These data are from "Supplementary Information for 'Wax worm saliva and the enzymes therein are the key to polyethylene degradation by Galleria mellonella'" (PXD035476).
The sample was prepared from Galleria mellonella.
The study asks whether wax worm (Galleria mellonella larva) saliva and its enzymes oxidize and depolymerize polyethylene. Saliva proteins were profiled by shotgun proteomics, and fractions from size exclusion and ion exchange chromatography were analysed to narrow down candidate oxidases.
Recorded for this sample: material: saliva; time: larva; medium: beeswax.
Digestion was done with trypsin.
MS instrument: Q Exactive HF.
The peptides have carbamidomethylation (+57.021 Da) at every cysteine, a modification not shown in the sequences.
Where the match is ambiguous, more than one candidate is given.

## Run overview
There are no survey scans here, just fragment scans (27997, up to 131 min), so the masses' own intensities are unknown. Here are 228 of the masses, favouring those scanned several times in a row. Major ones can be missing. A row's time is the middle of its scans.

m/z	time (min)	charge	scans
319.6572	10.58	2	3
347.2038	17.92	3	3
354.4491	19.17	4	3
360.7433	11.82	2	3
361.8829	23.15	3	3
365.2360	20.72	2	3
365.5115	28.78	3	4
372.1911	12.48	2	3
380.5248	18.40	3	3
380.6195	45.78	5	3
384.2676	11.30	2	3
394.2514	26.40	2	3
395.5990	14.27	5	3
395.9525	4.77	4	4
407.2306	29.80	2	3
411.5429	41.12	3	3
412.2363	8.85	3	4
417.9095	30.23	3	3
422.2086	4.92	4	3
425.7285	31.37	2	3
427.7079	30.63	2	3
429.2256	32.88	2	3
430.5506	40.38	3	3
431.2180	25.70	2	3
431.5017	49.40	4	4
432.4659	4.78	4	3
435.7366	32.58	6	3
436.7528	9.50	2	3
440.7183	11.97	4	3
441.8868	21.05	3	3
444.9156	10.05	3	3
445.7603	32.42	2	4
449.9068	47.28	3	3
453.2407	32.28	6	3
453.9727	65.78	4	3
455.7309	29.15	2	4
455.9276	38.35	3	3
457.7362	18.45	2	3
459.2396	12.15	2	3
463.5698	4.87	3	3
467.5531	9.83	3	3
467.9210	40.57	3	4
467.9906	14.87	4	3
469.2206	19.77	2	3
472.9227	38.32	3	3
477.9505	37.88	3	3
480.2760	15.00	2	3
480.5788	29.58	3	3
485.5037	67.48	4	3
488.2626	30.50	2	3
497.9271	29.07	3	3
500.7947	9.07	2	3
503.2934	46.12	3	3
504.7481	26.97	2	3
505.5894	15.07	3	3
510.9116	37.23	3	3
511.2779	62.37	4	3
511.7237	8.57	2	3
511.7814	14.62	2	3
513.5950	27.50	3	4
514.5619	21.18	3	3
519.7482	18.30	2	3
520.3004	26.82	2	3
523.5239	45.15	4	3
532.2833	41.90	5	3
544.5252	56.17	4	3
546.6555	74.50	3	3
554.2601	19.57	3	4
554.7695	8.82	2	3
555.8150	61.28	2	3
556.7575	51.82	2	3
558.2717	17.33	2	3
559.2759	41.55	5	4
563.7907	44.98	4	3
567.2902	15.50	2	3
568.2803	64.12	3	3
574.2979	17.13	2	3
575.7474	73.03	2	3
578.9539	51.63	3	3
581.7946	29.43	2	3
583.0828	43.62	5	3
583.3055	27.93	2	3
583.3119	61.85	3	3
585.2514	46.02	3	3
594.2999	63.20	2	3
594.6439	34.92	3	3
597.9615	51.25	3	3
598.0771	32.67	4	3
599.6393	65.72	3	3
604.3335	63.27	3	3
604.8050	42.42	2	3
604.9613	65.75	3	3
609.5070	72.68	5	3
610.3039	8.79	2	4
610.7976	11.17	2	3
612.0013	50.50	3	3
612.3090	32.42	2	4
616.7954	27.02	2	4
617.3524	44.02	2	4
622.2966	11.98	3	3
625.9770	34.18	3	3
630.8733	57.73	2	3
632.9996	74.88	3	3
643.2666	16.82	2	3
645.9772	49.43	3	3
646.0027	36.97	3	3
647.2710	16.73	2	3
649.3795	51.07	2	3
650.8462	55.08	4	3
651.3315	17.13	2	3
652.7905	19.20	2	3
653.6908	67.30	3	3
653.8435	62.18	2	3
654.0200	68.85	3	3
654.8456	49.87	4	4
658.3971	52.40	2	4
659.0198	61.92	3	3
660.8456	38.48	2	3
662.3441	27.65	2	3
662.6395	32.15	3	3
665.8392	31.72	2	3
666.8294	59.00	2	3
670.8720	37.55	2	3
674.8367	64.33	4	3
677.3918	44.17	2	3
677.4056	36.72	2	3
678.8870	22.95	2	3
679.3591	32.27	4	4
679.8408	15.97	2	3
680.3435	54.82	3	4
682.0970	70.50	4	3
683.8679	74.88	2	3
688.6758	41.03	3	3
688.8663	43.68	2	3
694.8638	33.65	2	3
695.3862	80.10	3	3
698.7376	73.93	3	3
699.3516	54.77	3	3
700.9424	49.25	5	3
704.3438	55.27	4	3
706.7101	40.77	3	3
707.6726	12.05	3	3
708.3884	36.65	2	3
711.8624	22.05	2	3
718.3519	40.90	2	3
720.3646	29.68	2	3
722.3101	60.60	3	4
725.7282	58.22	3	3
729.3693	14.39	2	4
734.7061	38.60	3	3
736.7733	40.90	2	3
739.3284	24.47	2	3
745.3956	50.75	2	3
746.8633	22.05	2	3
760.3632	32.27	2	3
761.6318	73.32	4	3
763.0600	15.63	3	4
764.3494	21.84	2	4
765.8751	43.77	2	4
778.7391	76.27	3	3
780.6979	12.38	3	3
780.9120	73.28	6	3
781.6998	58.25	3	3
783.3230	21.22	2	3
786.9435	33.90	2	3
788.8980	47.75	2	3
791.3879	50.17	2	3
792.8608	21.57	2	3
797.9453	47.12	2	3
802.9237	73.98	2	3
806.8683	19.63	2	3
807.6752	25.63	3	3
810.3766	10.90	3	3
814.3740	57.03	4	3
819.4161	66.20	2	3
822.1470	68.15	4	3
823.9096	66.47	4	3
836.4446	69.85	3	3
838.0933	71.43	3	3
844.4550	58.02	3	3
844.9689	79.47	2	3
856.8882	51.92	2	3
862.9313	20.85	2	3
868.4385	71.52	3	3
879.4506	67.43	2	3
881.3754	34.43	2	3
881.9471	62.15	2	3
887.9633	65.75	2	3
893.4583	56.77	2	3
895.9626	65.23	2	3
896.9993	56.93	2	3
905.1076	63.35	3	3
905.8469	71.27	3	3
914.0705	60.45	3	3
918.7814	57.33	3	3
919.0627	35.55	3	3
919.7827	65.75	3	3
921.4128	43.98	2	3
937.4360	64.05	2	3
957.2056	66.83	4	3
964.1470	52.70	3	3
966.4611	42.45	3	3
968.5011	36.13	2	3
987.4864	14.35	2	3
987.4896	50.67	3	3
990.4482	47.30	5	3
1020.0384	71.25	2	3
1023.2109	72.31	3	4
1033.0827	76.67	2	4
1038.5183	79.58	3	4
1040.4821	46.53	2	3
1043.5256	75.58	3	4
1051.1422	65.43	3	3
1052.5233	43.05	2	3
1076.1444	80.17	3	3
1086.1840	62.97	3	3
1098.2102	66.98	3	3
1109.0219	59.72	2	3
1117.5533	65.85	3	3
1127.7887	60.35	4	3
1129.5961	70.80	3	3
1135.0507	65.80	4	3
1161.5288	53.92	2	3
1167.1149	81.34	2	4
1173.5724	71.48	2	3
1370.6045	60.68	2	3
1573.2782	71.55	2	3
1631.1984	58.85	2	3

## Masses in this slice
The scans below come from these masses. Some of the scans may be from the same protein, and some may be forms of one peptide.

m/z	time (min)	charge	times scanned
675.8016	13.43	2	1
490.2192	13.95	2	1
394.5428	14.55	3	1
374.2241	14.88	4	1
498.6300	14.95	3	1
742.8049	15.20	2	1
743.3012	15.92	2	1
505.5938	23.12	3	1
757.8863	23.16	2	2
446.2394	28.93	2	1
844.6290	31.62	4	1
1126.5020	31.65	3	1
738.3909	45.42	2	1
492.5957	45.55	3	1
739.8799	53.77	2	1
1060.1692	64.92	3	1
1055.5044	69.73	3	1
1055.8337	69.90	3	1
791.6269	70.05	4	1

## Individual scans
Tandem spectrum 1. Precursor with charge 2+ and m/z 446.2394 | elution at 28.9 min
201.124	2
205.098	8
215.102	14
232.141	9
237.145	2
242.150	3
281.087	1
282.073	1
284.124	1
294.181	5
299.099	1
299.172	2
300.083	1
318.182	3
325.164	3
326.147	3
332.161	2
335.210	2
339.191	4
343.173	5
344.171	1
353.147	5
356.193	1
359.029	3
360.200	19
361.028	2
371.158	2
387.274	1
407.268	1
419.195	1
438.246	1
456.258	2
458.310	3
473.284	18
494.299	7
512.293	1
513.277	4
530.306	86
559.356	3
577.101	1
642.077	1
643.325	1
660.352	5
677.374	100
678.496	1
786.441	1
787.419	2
Match: DVFGLQGR
Assignment confidence: 0.99
Protein: Phenoloxidase-activating factor 2-like (LOC113517143, A0A6J1WQ96)
Fragment annotation: 232.141 is y2; 360.200 is y3; 473.284 is y4; 237.145 is y4++; 530.306 is y5; 677.374 is y6; 339.191 is y6++; 215.102 is b2; 419.195 is b4; 343.173 is y3-NH3; 456.258 is y4-NH3; 513.277 is y5-NH3; 660.352 is y6-NH3; 205.098 is int. FG; 242.150 is int. LQ; 299.172 is int. GLQ; 318.182 is int. FGL; 356.193 is int. GLQG

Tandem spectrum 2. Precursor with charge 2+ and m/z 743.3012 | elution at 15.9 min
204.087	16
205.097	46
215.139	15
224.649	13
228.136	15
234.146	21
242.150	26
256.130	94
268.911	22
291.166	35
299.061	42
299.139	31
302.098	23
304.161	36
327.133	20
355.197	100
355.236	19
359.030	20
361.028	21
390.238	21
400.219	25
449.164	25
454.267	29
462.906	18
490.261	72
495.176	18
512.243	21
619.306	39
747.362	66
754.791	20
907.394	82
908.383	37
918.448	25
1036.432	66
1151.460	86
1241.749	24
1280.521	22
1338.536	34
Match: FGEDECQESVER via the M+1 peak
Assignment confidence: 0.90
Protein: Phenoloxidase-activating factor 2-like (LOC113517143, A0A6J1WQ96)
Fragment annotation: 304.161 is y2; 490.261 is y4; 619.306 is y5; 747.362 is y6; 907.394 is y7; 1036.432 is y8; 1151.460 is y9; 205.097 is b2; 449.164 is b4; 302.098 is int. GED

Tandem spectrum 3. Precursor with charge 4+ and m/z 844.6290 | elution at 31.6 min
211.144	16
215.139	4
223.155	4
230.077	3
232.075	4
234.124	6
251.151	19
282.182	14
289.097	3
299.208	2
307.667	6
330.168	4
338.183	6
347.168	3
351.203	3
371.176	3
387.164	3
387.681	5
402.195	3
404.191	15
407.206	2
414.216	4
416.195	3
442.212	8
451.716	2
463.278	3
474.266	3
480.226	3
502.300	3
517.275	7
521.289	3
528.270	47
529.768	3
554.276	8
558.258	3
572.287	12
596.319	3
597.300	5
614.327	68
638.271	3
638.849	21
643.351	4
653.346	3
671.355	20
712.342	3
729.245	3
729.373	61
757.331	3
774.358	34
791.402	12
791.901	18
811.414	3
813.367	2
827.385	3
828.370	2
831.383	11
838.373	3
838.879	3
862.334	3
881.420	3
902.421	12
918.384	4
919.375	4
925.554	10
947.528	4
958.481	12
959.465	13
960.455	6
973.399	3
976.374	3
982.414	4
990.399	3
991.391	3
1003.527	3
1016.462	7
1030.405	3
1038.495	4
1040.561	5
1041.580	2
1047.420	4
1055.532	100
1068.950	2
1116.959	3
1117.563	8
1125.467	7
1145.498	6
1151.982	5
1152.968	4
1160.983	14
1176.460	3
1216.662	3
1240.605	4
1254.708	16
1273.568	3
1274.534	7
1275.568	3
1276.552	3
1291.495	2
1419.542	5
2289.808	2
Match: LHSSFVCAGGEEGKDTCQGDGGAPLACPIGGDR
Assignment confidence: 0.99
Protein: Phenoloxidase-activating factor 2-like (LOC113517143, A0A6J1WQ96)
Fragment annotation: 347.168 is y3; 404.191 is y4; 517.275 is y5; 614.327 is y6; 307.667 is y6++; 774.358 is y7; 387.681 is y7++; 958.481 is y9; 1055.532 is y10; 528.270 is y10++; 1240.605 is y13; 251.151 is b2; 338.183 is b3; 572.287 is b5; 671.355 is b6; 831.383 is b7; 416.195 is b7++; 902.421 is b8; 451.716 is b8++; 480.226 is b9++; 1016.462 is b10; 1145.498 is b11; 1274.534 is b12; 838.373 is b16++; 918.384 is b17++; 982.414 is b18++; 1125.467 is b22++; 1160.983 is b23++; 387.164 is y4-NH3; 596.319 is y6-H2O; 597.300 is y6-NH3; 757.331 is y7-NH3; 827.385 is y8-H2O; 828.370 is y8-NH3; 1038.495 is y10-NH3; 407.206 is b4-H2O; 554.276 is b5-H2O; 653.346 is b6-H2O; 813.367 is b7-H2O; 1116.959 is b22-NH3++; 1151.982 is b23-H2O++; 223.155 is a2; 211.144 is int. PL; 230.077 is int. GDG; 232.075 is int. CA; 282.182 is int. APL; 289.097 is int. CQ; 371.176 is int. CPI; 442.212 is int. PLAC; 838.879 is b16++ iso1

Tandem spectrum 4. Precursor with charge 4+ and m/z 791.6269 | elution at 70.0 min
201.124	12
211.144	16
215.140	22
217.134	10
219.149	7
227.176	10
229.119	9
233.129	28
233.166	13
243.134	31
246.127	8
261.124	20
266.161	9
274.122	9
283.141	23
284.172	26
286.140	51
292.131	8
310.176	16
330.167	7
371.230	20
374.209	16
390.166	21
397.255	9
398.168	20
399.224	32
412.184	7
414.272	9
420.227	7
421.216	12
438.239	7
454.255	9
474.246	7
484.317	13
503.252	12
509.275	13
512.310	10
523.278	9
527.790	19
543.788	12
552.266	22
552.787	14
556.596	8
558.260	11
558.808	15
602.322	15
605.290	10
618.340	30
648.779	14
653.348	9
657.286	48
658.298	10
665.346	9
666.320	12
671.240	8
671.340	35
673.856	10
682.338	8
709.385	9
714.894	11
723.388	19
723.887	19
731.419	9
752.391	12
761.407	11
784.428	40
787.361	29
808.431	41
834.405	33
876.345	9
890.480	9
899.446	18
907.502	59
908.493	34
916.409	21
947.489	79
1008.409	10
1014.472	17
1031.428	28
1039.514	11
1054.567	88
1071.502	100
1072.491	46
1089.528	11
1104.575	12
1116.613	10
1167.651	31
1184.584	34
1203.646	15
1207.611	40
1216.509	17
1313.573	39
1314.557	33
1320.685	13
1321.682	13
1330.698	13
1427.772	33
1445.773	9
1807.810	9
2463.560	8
Match: LESPLELAEHINVICMPGQDESFDQYK via the M+1 peak
Assignment confidence: 0.90
Protein: Phenoloxidase-activating factor 2-like (LOC113517143, A0A6J1WQ96)
Fragment annotation: 310.176 is y2; 438.239 is y3; 787.361 is y6; 916.409 is y7; 1031.428 is y8; 1216.509 is y10; 1313.573 is y11; 657.286 is y11++; 243.134 is b2; 330.167 is b3; 673.856 is b12++; 1445.773 is b13; 723.388 is b13++; 420.227 is y3-H2O; 421.216 is y3-NH3; 648.779 is y11-NH3++; 665.346 is b12-NH3++; 1427.772 is b13-H2O; 215.140 is a2; 723.887 is b13++ iso1

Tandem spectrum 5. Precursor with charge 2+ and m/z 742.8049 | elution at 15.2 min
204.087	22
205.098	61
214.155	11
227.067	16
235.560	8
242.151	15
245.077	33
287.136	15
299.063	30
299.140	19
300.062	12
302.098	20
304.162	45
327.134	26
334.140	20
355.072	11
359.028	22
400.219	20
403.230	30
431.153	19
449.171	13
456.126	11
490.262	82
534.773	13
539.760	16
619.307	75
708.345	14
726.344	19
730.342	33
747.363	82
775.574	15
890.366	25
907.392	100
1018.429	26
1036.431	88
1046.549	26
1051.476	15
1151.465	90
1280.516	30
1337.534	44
Match: FGEDECQESVER
Assignment confidence: 0.99
Protein: Phenoloxidase-activating factor 2-like (LOC113517143, A0A6J1WQ96)
Fragment annotation: 304.162 is y2; 403.230 is y3; 490.262 is y4; 619.307 is y5; 747.363 is y6; 907.392 is y7; 1036.431 is y8; 1151.465 is y9; 1280.516 is y10; 1337.534 is y11; 205.098 is b2; 334.140 is b3; 449.171 is b4; 287.136 is y2-NH3; 730.342 is y6-NH3; 890.366 is y7-NH3; 1018.429 is y8-H2O; 431.153 is b4-H2O; 227.067 is int. ED-H2O; 245.077 is int. ED; 302.098 is int. GED

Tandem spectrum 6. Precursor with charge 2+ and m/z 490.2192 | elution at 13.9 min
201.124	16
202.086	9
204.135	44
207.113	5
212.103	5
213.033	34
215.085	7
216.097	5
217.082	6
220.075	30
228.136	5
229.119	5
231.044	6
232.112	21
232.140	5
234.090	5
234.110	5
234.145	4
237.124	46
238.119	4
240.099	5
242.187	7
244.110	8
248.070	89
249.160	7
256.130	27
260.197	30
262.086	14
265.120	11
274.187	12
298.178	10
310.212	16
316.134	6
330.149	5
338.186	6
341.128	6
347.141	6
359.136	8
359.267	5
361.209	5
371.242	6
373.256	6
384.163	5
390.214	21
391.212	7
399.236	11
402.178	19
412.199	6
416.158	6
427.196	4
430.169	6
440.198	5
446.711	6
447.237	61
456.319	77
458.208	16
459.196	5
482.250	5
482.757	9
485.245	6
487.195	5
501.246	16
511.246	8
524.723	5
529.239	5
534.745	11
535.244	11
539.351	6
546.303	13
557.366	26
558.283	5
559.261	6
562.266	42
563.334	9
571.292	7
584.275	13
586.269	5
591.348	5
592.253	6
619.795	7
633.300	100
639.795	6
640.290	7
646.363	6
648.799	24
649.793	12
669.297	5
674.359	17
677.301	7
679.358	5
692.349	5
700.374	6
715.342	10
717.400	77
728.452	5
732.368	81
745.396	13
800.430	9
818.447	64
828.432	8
Match: SCVAN[Deamidated]GWGK
Assignment confidence: 0.99
Protein: Phenoloxidase-activating factor 2-like (LOC113517143, A0A6J1WQ96)
Fragment annotation: 204.135 is y2; 390.214 is y3; 447.237 is y4; 562.266 is y5; 633.300 is y6; 732.368 is y7; 248.070 is b2; 347.141 is b3; 715.342 is y7-NH3; 220.075 is a2; 359.136 is int. N[Deamidated]GW; 416.158 is int. N[Deamidated]GWG

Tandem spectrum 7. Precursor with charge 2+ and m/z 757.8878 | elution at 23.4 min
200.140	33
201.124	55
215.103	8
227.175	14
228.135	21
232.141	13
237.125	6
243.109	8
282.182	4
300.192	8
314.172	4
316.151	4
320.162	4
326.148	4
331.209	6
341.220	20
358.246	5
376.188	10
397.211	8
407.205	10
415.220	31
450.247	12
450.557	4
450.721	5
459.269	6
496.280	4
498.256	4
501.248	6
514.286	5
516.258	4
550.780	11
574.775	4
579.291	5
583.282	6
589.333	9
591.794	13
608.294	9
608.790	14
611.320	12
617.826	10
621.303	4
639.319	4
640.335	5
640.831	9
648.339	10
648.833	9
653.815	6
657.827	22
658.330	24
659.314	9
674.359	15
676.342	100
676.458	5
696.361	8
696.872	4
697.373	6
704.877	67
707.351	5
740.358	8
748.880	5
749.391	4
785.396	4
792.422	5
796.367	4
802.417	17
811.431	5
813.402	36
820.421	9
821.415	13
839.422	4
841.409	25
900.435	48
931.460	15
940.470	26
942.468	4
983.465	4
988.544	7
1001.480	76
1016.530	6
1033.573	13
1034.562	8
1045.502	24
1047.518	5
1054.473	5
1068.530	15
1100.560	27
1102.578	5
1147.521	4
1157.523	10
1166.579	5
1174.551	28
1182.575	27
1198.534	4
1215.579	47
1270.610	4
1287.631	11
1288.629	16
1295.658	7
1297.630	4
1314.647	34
Match: TVVDVTSHPEFQR
Assignment confidence: 0.99
Protein: Phenoloxidase-activating factor 2-like (LOC113517143, A0A6J1WQ96)
Fragment annotation: 450.247 is y3; 579.291 is y4; 676.342 is y5; 813.402 is y6; 407.205 is y6++; 900.435 is y7; 450.721 is y7++; 1001.480 is y8; 501.248 is y8++; 1100.560 is y9; 550.780 is y9++; 1215.579 is y10; 608.294 is y10++; 1314.647 is y11; 657.827 is y11++; 201.124 is b2; 300.192 is b3; 415.220 is b4; 514.286 is b5; 839.422 is b8; 658.330 is y5-H2O; 659.314 is y5-NH3; 983.465 is y8-H2O; 1297.630 is y11-NH3; 282.182 is b3-H2O; 397.211 is b4-H2O; 496.280 is b5-H2O; 821.415 is b8-H2O; 1047.518 is b10-H2O; 811.431 is a8; 748.880 is p-H2O++; 215.103 is int. VD; 314.172 is int. VVD; 316.151 is int. DVT; 326.148 is int. TSH
Probable co-eluting peptide: NLLENEQSQQVGR, 2+, precursor 757.88. Ions: 228.135 is b2; 232.141 is y2; 331.209 is y3; 341.220 is b3; 459.269 is y4; 674.359 is y6; 802.417 is y7; 841.409 is b7; 931.460 is y8; 1045.502 is y9; 1174.551 is y10; 1287.631 is y11

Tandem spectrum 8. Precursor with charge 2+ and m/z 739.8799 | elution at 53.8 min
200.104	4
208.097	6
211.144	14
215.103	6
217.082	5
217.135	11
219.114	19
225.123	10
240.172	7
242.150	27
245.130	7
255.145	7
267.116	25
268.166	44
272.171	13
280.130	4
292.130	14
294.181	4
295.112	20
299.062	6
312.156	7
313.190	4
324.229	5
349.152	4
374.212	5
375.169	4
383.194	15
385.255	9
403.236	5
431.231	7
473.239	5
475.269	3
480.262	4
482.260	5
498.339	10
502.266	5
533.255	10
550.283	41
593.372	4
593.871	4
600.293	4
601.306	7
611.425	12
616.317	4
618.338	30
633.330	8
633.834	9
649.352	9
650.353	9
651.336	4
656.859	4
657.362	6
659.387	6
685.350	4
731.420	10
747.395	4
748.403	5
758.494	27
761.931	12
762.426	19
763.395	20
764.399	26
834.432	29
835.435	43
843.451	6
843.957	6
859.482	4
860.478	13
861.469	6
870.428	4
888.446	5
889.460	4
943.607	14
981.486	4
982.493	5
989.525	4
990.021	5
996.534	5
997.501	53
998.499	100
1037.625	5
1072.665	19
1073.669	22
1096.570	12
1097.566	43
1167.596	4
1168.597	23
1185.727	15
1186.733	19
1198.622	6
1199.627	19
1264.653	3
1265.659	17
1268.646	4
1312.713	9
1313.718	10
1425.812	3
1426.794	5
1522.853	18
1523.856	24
Match: DVPAVYANVPMFR
Assignment confidence: 0.99
Protein: Phenoloxidase-activating factor 2-like (LOC113517143, A0A6J1WQ96)
Fragment annotation: 550.283 is y4; 649.352 is y5; 763.395 is y6; 834.432 is y7; 997.501 is y8; 1096.570 is y9; 1167.596 is y10; 1264.653 is y11; 215.103 is b2; 312.156 is b3; 383.194 is b4; 482.260 is b5; 533.255 is y4-NH3
Probable co-eluting peptide: LQAGYYPLLTTHQIPFAQR, 3+, precursor 739.73. Ions: 242.150 is b2; 313.190 is b3; 618.338 is y5; 731.420 is y6; 859.482 is y7

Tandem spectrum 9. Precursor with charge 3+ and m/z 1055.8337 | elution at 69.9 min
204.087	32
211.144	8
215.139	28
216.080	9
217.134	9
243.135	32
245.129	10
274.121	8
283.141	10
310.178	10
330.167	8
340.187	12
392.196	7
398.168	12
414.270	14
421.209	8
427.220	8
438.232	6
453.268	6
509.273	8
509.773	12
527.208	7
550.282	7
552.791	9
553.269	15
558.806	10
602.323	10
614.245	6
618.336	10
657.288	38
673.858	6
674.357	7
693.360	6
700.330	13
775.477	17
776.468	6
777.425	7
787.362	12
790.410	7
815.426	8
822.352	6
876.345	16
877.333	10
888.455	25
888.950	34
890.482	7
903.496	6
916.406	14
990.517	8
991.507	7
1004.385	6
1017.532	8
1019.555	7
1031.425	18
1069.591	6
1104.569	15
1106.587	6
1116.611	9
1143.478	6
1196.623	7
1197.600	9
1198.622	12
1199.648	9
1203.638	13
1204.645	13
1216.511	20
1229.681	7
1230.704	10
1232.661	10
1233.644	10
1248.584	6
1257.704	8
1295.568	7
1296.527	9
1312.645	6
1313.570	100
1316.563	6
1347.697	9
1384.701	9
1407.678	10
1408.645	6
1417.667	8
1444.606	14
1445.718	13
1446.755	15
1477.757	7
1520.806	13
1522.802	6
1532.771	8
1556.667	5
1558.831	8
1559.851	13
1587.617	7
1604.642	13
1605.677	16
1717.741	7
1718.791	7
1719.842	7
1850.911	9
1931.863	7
Match: LESPLELAEHIN[Deamidated]VICMPGQDESFDQYK via the M+2 peak
Assignment confidence: 0.90
Protein: Phenoloxidase-activating factor 2-like (LOC113517143, A0A6J1WQ96)
Fragment annotation: 310.178 is y2; 438.232 is y3; 553.269 is y4; 700.330 is y5; 787.362 is y6; 916.406 is y7; 1031.425 is y8; 1216.511 is y10; 1313.570 is y11; 657.288 is y11++; 1444.606 is y12; 1604.642 is y13; 1717.741 is y14; 1417.667 is y24++; 243.135 is b2; 330.167 is b3; 427.220 is b4; 1232.661 is b11; 1347.697 is b12; 1446.755 is b13; 1559.851 is b14; 1719.842 is b15; 1850.911 is b16; 421.209 is y3-NH3; 1295.568 is y11-H2O; 1296.527 is y11-NH3; 1587.617 is y13-NH3; 1408.645 is y24-H2O++; 215.139 is a2; 211.144 is int. PL; 274.121 is int. IC; 283.141 is int. PGQ; 340.187 is int. PLE; 398.168 is int. PGQD; 527.208 is int. PGQDE; 614.245 is int. PGQDES

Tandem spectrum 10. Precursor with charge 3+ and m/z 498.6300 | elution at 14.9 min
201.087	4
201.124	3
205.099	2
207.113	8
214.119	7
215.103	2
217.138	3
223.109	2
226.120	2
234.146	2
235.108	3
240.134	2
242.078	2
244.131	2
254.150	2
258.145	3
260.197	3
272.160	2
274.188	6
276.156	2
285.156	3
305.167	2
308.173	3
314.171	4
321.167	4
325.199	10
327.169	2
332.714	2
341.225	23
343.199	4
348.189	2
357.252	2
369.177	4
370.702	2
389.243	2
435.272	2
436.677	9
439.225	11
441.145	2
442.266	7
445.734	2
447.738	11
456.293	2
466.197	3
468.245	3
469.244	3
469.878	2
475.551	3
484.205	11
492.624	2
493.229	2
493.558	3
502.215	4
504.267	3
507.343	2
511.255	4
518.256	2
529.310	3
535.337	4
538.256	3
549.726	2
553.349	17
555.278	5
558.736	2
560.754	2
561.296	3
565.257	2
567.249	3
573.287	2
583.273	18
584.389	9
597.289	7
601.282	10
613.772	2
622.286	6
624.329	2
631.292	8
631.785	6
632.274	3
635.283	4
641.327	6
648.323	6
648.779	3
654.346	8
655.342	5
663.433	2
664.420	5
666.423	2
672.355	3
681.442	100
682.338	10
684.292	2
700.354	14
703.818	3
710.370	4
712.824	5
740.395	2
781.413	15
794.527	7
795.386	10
Match: EEKDVVIPARPLK
Assignment confidence: 0.98
Protein: Phenoloxidase-activating factor 2-like (LOC113517143, A0A6J1WQ96)
Fragment annotation: 260.197 is y2; 357.252 is y3; 584.389 is y5; 681.442 is y6; 341.225 is y6++; 794.527 is y7; 502.215 is b4; 601.282 is b5; 700.354 is b6; 664.420 is y6-NH3; 332.714 is y6-NH3++; 369.177 is b3-H2O; 484.205 is b4-H2O; 583.273 is b5-H2O; 682.338 is b6-H2O; 573.287 is a5; 672.355 is a6; 492.624 is p-H2O+++; 215.103 is int. DV; 240.134 is int. EK-H2O; 244.131 is int. KD; 258.145 is int. EK; 314.171 is int. DVV; 325.199 is int. PAR; 343.199 is int. KDV; 442.266 is int. KDVV; 535.337 is int. PARPL

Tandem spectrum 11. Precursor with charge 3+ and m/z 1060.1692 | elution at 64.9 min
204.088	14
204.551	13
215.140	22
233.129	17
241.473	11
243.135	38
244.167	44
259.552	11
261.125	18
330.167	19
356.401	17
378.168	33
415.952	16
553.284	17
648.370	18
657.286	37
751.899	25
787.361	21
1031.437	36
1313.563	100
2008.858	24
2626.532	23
Match: LESPLELAEHINVICM[Oxidation]PGQDESFDQYK
Assignment confidence: 0.60
Protein: Phenoloxidase-activating factor 2-like (LOC113517143, A0A6J1WQ96), if the peptide is right
Fragment annotation: 787.361 is y6; 1031.437 is y8; 1313.563 is y11; 657.286 is y11++; 243.135 is b2; 330.167 is b3; 215.140 is a2

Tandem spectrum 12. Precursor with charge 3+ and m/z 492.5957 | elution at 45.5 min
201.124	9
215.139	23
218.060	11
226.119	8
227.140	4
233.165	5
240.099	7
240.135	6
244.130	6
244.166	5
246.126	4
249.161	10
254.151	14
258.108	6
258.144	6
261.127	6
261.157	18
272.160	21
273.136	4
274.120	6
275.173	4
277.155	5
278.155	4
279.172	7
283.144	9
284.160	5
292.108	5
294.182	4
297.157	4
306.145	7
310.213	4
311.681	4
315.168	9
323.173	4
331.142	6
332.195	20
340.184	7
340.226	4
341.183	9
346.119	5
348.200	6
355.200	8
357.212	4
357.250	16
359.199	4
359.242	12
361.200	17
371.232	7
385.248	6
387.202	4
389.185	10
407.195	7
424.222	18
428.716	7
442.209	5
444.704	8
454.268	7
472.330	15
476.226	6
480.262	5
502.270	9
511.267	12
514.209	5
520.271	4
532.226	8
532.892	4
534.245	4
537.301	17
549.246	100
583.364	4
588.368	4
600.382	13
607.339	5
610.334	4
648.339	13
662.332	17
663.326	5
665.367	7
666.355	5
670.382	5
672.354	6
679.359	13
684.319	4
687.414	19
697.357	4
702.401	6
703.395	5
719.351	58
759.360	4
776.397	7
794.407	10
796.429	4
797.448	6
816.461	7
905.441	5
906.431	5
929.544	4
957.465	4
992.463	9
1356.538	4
Match: LTGLVSWGIGCGQK
Assignment confidence: 0.99
Protein: Phenoloxidase-activating factor 2-like (LOC113517143, A0A6J1WQ96)
Fragment annotation: 275.173 is y2; 332.195 is y3; 549.246 is y5; 662.332 is y6; 719.351 is y7; 905.441 is y8; 992.463 is y9; 215.139 is b2; 272.160 is b3; 385.248 is b4; 258.144 is y2-NH3; 315.168 is y3-NH3; 532.226 is y5-NH3; 444.704 is y8-NH3++; 254.151 is b3-H2O; 796.429 is b8-H2O; 244.166 is a3; 357.250 is a4; 331.142 is int. SWG; 346.119 is int. CGQ; 357.212 is int. GLVS; 371.232 is int. TGLV

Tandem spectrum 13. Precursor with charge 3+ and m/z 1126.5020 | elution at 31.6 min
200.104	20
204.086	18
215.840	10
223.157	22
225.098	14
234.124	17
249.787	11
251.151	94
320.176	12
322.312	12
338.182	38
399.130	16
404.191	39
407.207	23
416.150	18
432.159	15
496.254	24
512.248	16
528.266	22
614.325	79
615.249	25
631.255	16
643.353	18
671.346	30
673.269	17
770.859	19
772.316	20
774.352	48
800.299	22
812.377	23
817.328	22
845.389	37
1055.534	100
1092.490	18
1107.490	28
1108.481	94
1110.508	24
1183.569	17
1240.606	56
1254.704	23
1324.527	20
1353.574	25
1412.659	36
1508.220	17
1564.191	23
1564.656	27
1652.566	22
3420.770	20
Match: LHSSFVCAGGEEGKDTCQGDGGAPLACPIGGDR via the M+2 peak
Assignment confidence: 0.85
Competing matches: LHSSFVCAGGEEGKDTCQ[Deamidated]GDGGAPLACPIGGDR via the M+1 peak (confidence 0.05)
A deamidated peptide is hard to tell from a heavier isotope of the unmodified one.
Protein: Phenoloxidase-activating factor 2-like (LOC113517143, A0A6J1WQ96)
Fragment annotation (top candidate): 404.191 is y4; 614.325 is y6; 774.352 is y7; 845.389 is y8; 1055.534 is y10; 528.266 is y10++; 1183.569 is y12; 1240.606 is y13; 1412.659 is y15; 770.859 is y16++; 251.151 is b2; 338.182 is b3; 671.346 is b6; 1107.490 is y22-NH3++; 320.176 is b3-H2O; 407.207 is b4-H2O; 223.157 is a2; 643.353 is a6; 225.098 is int. HS

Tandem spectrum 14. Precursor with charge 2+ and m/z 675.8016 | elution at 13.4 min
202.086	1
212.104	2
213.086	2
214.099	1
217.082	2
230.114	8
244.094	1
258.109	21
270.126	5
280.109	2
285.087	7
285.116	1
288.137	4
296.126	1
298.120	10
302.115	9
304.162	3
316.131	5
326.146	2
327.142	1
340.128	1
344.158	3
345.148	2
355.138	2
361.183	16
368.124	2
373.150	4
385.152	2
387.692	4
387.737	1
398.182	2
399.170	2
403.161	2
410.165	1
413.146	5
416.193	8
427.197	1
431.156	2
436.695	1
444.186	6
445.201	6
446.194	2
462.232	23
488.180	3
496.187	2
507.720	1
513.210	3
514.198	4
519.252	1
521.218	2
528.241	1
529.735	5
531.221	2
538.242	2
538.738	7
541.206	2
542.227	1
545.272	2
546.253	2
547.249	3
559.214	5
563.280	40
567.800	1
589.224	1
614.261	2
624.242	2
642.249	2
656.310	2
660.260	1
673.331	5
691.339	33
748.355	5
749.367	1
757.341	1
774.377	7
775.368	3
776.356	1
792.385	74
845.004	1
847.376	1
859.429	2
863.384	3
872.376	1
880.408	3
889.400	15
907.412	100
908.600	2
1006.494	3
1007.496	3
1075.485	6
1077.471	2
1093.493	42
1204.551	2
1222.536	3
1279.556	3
Match: AGEWDTQTTGER
Assignment confidence: 0.99
Protein: Phenoloxidase-activating factor 2-like (LOC113517143, A0A6J1WQ96)
Fragment annotation: 304.162 is y2; 361.183 is y3; 462.232 is y4; 563.280 is y5; 691.339 is y6; 792.385 is y7; 907.412 is y8; 1093.493 is y9; 547.249 is y9++; 1222.536 is y10; 1279.556 is y11; 258.109 is b3; 444.186 is b4; 559.214 is b5; 660.260 is b6; 344.158 is y3-NH3; 445.201 is y4-NH3; 545.272 is y5-H2O; 546.253 is y5-NH3; 673.331 is y6-H2O; 774.377 is y7-H2O; 387.692 is y7-H2O++; 889.400 is y8-H2O; 1075.485 is y9-H2O; 538.242 is y9-H2O++; 538.738 is y9-NH3++; 541.206 is b5-H2O; 642.249 is b6-H2O; 230.114 is a3; 416.193 is a4; 531.221 is a5; 217.082 is int. DT; 288.137 is int. EW-CO; 298.120 is int. EW-H2O; 302.115 is int. WD; 316.131 is int. EW; 355.138 is int. GEW-H2O; 373.150 is int. GEW; 385.152 is int. WDT-H2O; 403.161 is int. WDT; 413.146 is int. EWD-H2O; 431.156 is int. EWD; 488.180 is int. GEWD

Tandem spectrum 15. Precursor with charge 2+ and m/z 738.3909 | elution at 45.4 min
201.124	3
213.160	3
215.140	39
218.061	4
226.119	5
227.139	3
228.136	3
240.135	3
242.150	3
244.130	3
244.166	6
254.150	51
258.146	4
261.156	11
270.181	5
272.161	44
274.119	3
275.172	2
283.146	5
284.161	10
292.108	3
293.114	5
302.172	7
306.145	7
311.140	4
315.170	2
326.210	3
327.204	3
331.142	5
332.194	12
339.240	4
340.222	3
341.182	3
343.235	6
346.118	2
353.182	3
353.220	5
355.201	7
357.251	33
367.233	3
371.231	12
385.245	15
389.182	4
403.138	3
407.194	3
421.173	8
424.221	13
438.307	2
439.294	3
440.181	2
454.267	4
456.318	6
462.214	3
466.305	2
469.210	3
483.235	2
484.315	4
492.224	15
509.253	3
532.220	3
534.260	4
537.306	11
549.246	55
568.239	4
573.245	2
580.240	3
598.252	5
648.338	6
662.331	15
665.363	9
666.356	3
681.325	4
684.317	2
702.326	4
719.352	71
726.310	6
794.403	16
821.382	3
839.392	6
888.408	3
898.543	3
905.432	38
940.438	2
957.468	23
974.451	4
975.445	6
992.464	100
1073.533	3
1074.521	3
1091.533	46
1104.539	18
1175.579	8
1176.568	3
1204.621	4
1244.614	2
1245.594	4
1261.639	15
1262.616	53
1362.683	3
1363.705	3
The same neutral mass as scan 12, in a different charge state and at about the same time. Recurring here: that scan's b4, y2, y3, y5, y6, y7, y8 and y9.
Match: LTGLVSWGIGCGQK
Assignment confidence: 0.99
Protein: Phenoloxidase-activating factor 2-like (LOC113517143, A0A6J1WQ96)
Fragment annotation: 275.172 is y2; 332.194 is y3; 492.224 is y4; 549.246 is y5; 662.331 is y6; 719.352 is y7; 905.432 is y8; 992.464 is y9; 1091.533 is y10; 1204.621 is y11; 1261.639 is y12; 1362.683 is y13; 215.140 is b2; 272.161 is b3; 385.245 is b4; 484.315 is b5; 258.146 is y2-NH3; 315.170 is y3-NH3; 532.220 is y5-NH3; 702.326 is y7-NH3; 888.408 is y8-NH3; 974.451 is y9-H2O; 975.445 is y9-NH3; 1244.614 is y12-NH3; 254.150 is b3-H2O; 367.233 is b4-H2O; 466.305 is b5-H2O; 244.166 is a3; 357.251 is a4; 456.318 is a5; 213.160 is int. LV; 218.061 is int. GC; 228.136 is int. GIG; 270.181 is int. GLV; 274.119 is int. SW; 331.142 is int. SWG; 346.118 is int. CGQ; 371.231 is int. TGLV; 403.138 is int. GCGQ

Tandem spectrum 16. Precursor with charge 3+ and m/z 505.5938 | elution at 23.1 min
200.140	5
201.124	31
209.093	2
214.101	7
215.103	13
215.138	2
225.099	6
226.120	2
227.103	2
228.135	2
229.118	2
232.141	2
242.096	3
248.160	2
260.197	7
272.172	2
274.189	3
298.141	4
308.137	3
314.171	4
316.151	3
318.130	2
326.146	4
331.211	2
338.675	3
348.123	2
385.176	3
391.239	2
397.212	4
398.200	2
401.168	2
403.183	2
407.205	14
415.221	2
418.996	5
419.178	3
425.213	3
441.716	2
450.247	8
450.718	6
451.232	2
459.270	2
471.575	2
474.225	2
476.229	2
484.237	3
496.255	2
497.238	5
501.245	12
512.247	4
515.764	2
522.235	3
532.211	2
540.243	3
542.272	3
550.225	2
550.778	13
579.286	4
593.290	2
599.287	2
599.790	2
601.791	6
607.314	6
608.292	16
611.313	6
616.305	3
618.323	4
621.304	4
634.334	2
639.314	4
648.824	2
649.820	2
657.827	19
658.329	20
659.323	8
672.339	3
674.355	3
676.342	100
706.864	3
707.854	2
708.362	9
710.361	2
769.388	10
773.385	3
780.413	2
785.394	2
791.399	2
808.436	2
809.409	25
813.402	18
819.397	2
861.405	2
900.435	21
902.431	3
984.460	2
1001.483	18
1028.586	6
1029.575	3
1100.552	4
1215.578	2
Same neutral mass as scan 7, in a different charge state and at about the same time. Recurring here: that scan's y7++, y8, y8++, y9, y9++, y10, y10++ and y11++.
Match: TVVDVTSHPEFQR
Assignment confidence: 0.99
Protein: Phenoloxidase-activating factor 2-like (LOC113517143, A0A6J1WQ96)
Fragment annotation: 450.247 is y3; 579.286 is y4; 676.342 is y5; 338.675 is y5++; 813.402 is y6; 407.205 is y6++; 900.435 is y7; 450.718 is y7++; 1001.483 is y8; 501.245 is y8++; 1100.552 is y9; 550.778 is y9++; 1215.578 is y10; 608.292 is y10++; 657.827 is y11++; 201.124 is b2; 415.221 is b4; 658.329 is y5-H2O; 659.323 is y5-NH3; 398.200 is y6-H2O++; 441.716 is y7-H2O++; 984.460 is y8-NH3; 599.287 is y10-H2O++; 648.824 is y11-H2O++; 397.212 is b4-H2O; 209.093 is int. PE-H2O; 215.103 is int. VD; 225.099 is int. SH; 227.103 is int. PE; 298.141 is int. DVT-H2O; 308.137 is int. TSH-H2O; 314.171 is int. VVD; 316.151 is int. DVT; 326.146 is int. TSH; 403.183 is int. DVTS; 425.213 is int. VTSH; 599.790 is y10-H2O++ iso1

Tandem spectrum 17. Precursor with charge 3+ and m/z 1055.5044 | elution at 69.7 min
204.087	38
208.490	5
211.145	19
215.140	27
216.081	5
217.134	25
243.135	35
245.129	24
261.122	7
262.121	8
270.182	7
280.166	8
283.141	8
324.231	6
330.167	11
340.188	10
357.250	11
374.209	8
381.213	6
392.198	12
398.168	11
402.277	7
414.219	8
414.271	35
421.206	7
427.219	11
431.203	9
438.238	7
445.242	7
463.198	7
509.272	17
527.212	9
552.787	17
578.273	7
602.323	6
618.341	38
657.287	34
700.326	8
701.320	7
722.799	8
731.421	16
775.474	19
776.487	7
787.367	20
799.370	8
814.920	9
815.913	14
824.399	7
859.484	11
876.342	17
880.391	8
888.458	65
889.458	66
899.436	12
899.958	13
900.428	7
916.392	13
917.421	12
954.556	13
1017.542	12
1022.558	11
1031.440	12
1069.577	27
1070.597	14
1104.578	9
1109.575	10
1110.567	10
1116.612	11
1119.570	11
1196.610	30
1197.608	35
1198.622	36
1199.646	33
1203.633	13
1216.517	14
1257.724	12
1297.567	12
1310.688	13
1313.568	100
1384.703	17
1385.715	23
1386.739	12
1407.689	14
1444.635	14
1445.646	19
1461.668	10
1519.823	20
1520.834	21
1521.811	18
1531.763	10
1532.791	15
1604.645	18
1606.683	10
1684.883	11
Match: LESPLELAEHINVICMPGQDESFDQYK via the M+2 peak
Assignment confidence: 0.95
Protein: Phenoloxidase-activating factor 2-like (LOC113517143, A0A6J1WQ96)
Fragment annotation: 438.238 is y3; 700.326 is y5; 787.367 is y6; 916.392 is y7; 1031.440 is y8; 1216.517 is y10; 1313.568 is y11; 657.287 is y11++; 722.799 is y12++; 1604.645 is y13; 243.135 is b2; 330.167 is b3; 427.219 is b4; 1119.570 is b10; 421.206 is y3-NH3; 215.140 is a2; 283.141 is int. PGQ; 340.188 is int. PLE; 398.168 is int. PGQD; 527.212 is int. PGQDE

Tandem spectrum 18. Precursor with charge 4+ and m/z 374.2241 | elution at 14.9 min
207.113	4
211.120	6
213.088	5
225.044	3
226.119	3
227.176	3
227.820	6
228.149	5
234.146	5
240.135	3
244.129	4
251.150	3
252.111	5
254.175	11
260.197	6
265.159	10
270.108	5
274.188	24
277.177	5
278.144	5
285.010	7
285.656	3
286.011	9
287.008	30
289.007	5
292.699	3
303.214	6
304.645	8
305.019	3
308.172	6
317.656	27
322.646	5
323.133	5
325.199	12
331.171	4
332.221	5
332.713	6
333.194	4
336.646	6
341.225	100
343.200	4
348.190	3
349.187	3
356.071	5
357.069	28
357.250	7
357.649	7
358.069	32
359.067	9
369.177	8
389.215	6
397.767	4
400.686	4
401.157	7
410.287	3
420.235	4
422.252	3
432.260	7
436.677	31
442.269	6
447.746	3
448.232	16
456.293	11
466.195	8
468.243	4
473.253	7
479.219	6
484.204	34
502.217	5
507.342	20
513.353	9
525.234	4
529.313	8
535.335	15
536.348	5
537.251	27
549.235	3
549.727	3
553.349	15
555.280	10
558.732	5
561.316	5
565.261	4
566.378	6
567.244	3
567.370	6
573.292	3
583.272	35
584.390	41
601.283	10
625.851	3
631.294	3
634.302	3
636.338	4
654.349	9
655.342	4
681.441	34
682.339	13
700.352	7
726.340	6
Same neutral mass as scan 10, at another charge and at about the same time. The peaks in common include scan 10's b4, b5, b6, y2, y3, y5, y6 and y6++.
Match: EEKDVVIPARPLK
Assignment confidence: 0.99
Protein: Phenoloxidase-activating factor 2-like (LOC113517143, A0A6J1WQ96)
Fragment annotation: 260.197 is y2; 357.250 is y3; 513.353 is y4; 584.390 is y5; 292.699 is y5++; 681.441 is y6; 341.225 is y6++; 227.820 is y6+++; 397.767 is y7++; 502.217 is b4; 601.283 is b5; 700.352 is b6; 332.713 is y6-NH3++; 369.177 is b3-H2O; 484.204 is b4-H2O; 583.272 is b5-H2O; 682.339 is b6-H2O; 573.292 is a5; 325.199 is int. PAR; 343.200 is int. KDV; 422.252 is int. PARP; 442.269 is int. KDVV; 535.335 is int. PARPL

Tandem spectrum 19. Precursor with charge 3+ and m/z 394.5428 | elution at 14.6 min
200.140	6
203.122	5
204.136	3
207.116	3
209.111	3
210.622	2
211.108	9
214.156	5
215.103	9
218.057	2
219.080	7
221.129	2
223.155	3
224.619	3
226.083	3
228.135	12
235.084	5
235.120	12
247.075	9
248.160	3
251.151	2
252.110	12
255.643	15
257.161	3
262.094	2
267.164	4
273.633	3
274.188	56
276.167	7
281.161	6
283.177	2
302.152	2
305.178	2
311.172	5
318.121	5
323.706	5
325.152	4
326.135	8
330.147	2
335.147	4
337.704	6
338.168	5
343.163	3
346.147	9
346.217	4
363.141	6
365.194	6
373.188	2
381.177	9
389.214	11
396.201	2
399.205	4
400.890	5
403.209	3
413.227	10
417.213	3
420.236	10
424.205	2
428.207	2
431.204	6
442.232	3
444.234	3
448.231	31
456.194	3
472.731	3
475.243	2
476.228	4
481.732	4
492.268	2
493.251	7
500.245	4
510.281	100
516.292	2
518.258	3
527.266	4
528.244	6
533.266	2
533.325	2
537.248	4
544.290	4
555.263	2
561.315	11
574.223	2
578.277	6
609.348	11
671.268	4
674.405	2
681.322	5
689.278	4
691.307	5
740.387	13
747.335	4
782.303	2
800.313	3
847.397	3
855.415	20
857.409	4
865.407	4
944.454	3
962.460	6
Match: VQVDMVPHTR
Assignment confidence: 0.99
Protein: Phenoloxidase-activating factor 2-like (LOC113517143, A0A6J1WQ96)
Fragment annotation: 276.167 is y2; 413.227 is y3; 207.116 is y3++; 510.281 is y4; 255.643 is y4++; 609.348 is y5; 305.178 is y5++; 740.387 is y6; 855.415 is y7; 428.207 is y7++; 228.135 is b2; 442.232 is b4; 396.201 is y3-NH3; 492.268 is y4-H2O; 493.251 is y4-NH3; 533.266 is y9-NH3++; 211.108 is b2-NH3; 555.263 is b5-H2O; 200.140 is a2; 343.163 is int. QVD; 346.147 is int. VDM

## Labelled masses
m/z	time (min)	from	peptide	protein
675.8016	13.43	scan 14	AGEWDTQTTGER	Phenoloxidase-activating factor 2-like (A0A6J1WQ96)
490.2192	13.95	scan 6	SCVAN[Deamidated]GWGK	Phenoloxidase-activating factor 2-like (A0A6J1WQ96)
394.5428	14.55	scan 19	VQVDMVPHTR	Phenoloxidase-activating factor 2-like (A0A6J1WQ96)
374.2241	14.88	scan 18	EEKDVVIPARPLK	Phenoloxidase-activating factor 2-like (A0A6J1WQ96)
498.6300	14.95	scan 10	EEKDVVIPARPLK	Phenoloxidase-activating factor 2-like (A0A6J1WQ96)
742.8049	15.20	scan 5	FGEDECQESVER	Phenoloxidase-activating factor 2-like (A0A6J1WQ96)
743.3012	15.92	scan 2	FGEDECQESVER via the M+1 peak	Phenoloxidase-activating factor 2-like (A0A6J1WQ96)
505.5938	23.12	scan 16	TVVDVTSHPEFQR	Phenoloxidase-activating factor 2-like (A0A6J1WQ96)
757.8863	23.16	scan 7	TVVDVTSHPEFQR	Phenoloxidase-activating factor 2-like (A0A6J1WQ96)
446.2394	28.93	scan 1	DVFGLQGR	Phenoloxidase-activating factor 2-like (A0A6J1WQ96)
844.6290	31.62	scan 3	LHSSFVCAGGEEGKDTCQGDGGAPLACPIGGDR	Phenoloxidase-activating factor 2-like (A0A6J1WQ96)
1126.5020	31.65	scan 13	LHSSFVCAGGEEGKDTCQGDGGAPLACPIGGDR via the M+2 peak	Phenoloxidase-activating factor 2-like (A0A6J1WQ96)
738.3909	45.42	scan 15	LTGLVSWGIGCGQK	Phenoloxidase-activating factor 2-like (A0A6J1WQ96)
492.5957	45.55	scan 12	LTGLVSWGIGCGQK	Phenoloxidase-activating factor 2-like (A0A6J1WQ96)
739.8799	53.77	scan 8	DVPAVYANVPMFR	Phenoloxidase-activating factor 2-like (A0A6J1WQ96)
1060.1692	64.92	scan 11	LESPLELAEHINVICM[Oxidation]PGQDESFDQYK (uncertain)	Phenoloxidase-activating factor 2-like (A0A6J1WQ96), if the peptide is right
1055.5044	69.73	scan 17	LESPLELAEHINVICMPGQDESFDQYK via the M+2 peak	Phenoloxidase-activating factor 2-like (A0A6J1WQ96)
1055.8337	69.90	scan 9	LESPLELAEHIN[Deamidated]VICMPGQDESFDQYK via the M+2 peak	Phenoloxidase-activating factor 2-like (A0A6J1WQ96)
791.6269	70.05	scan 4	LESPLELAEHINVICMPGQDESFDQYK via the M+1 peak	Phenoloxidase-activating factor 2-like (A0A6J1WQ96)

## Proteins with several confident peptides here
- Scans 1, 2, 3, 4, 5, 6, 7, 8, 9, 10, 12, 13, 14, 15, 16, 17, 18 and 19: 11 peptides of Phenoloxidase-activating factor 2-like (LOC113517143, A0A6J1WQ96). These scans cover residues 97-108, 115-127, 199-210, 217-229, 241-284, 292-301, 317-349 and 352-378 of its 397 residues. Scan 11 may belong here too.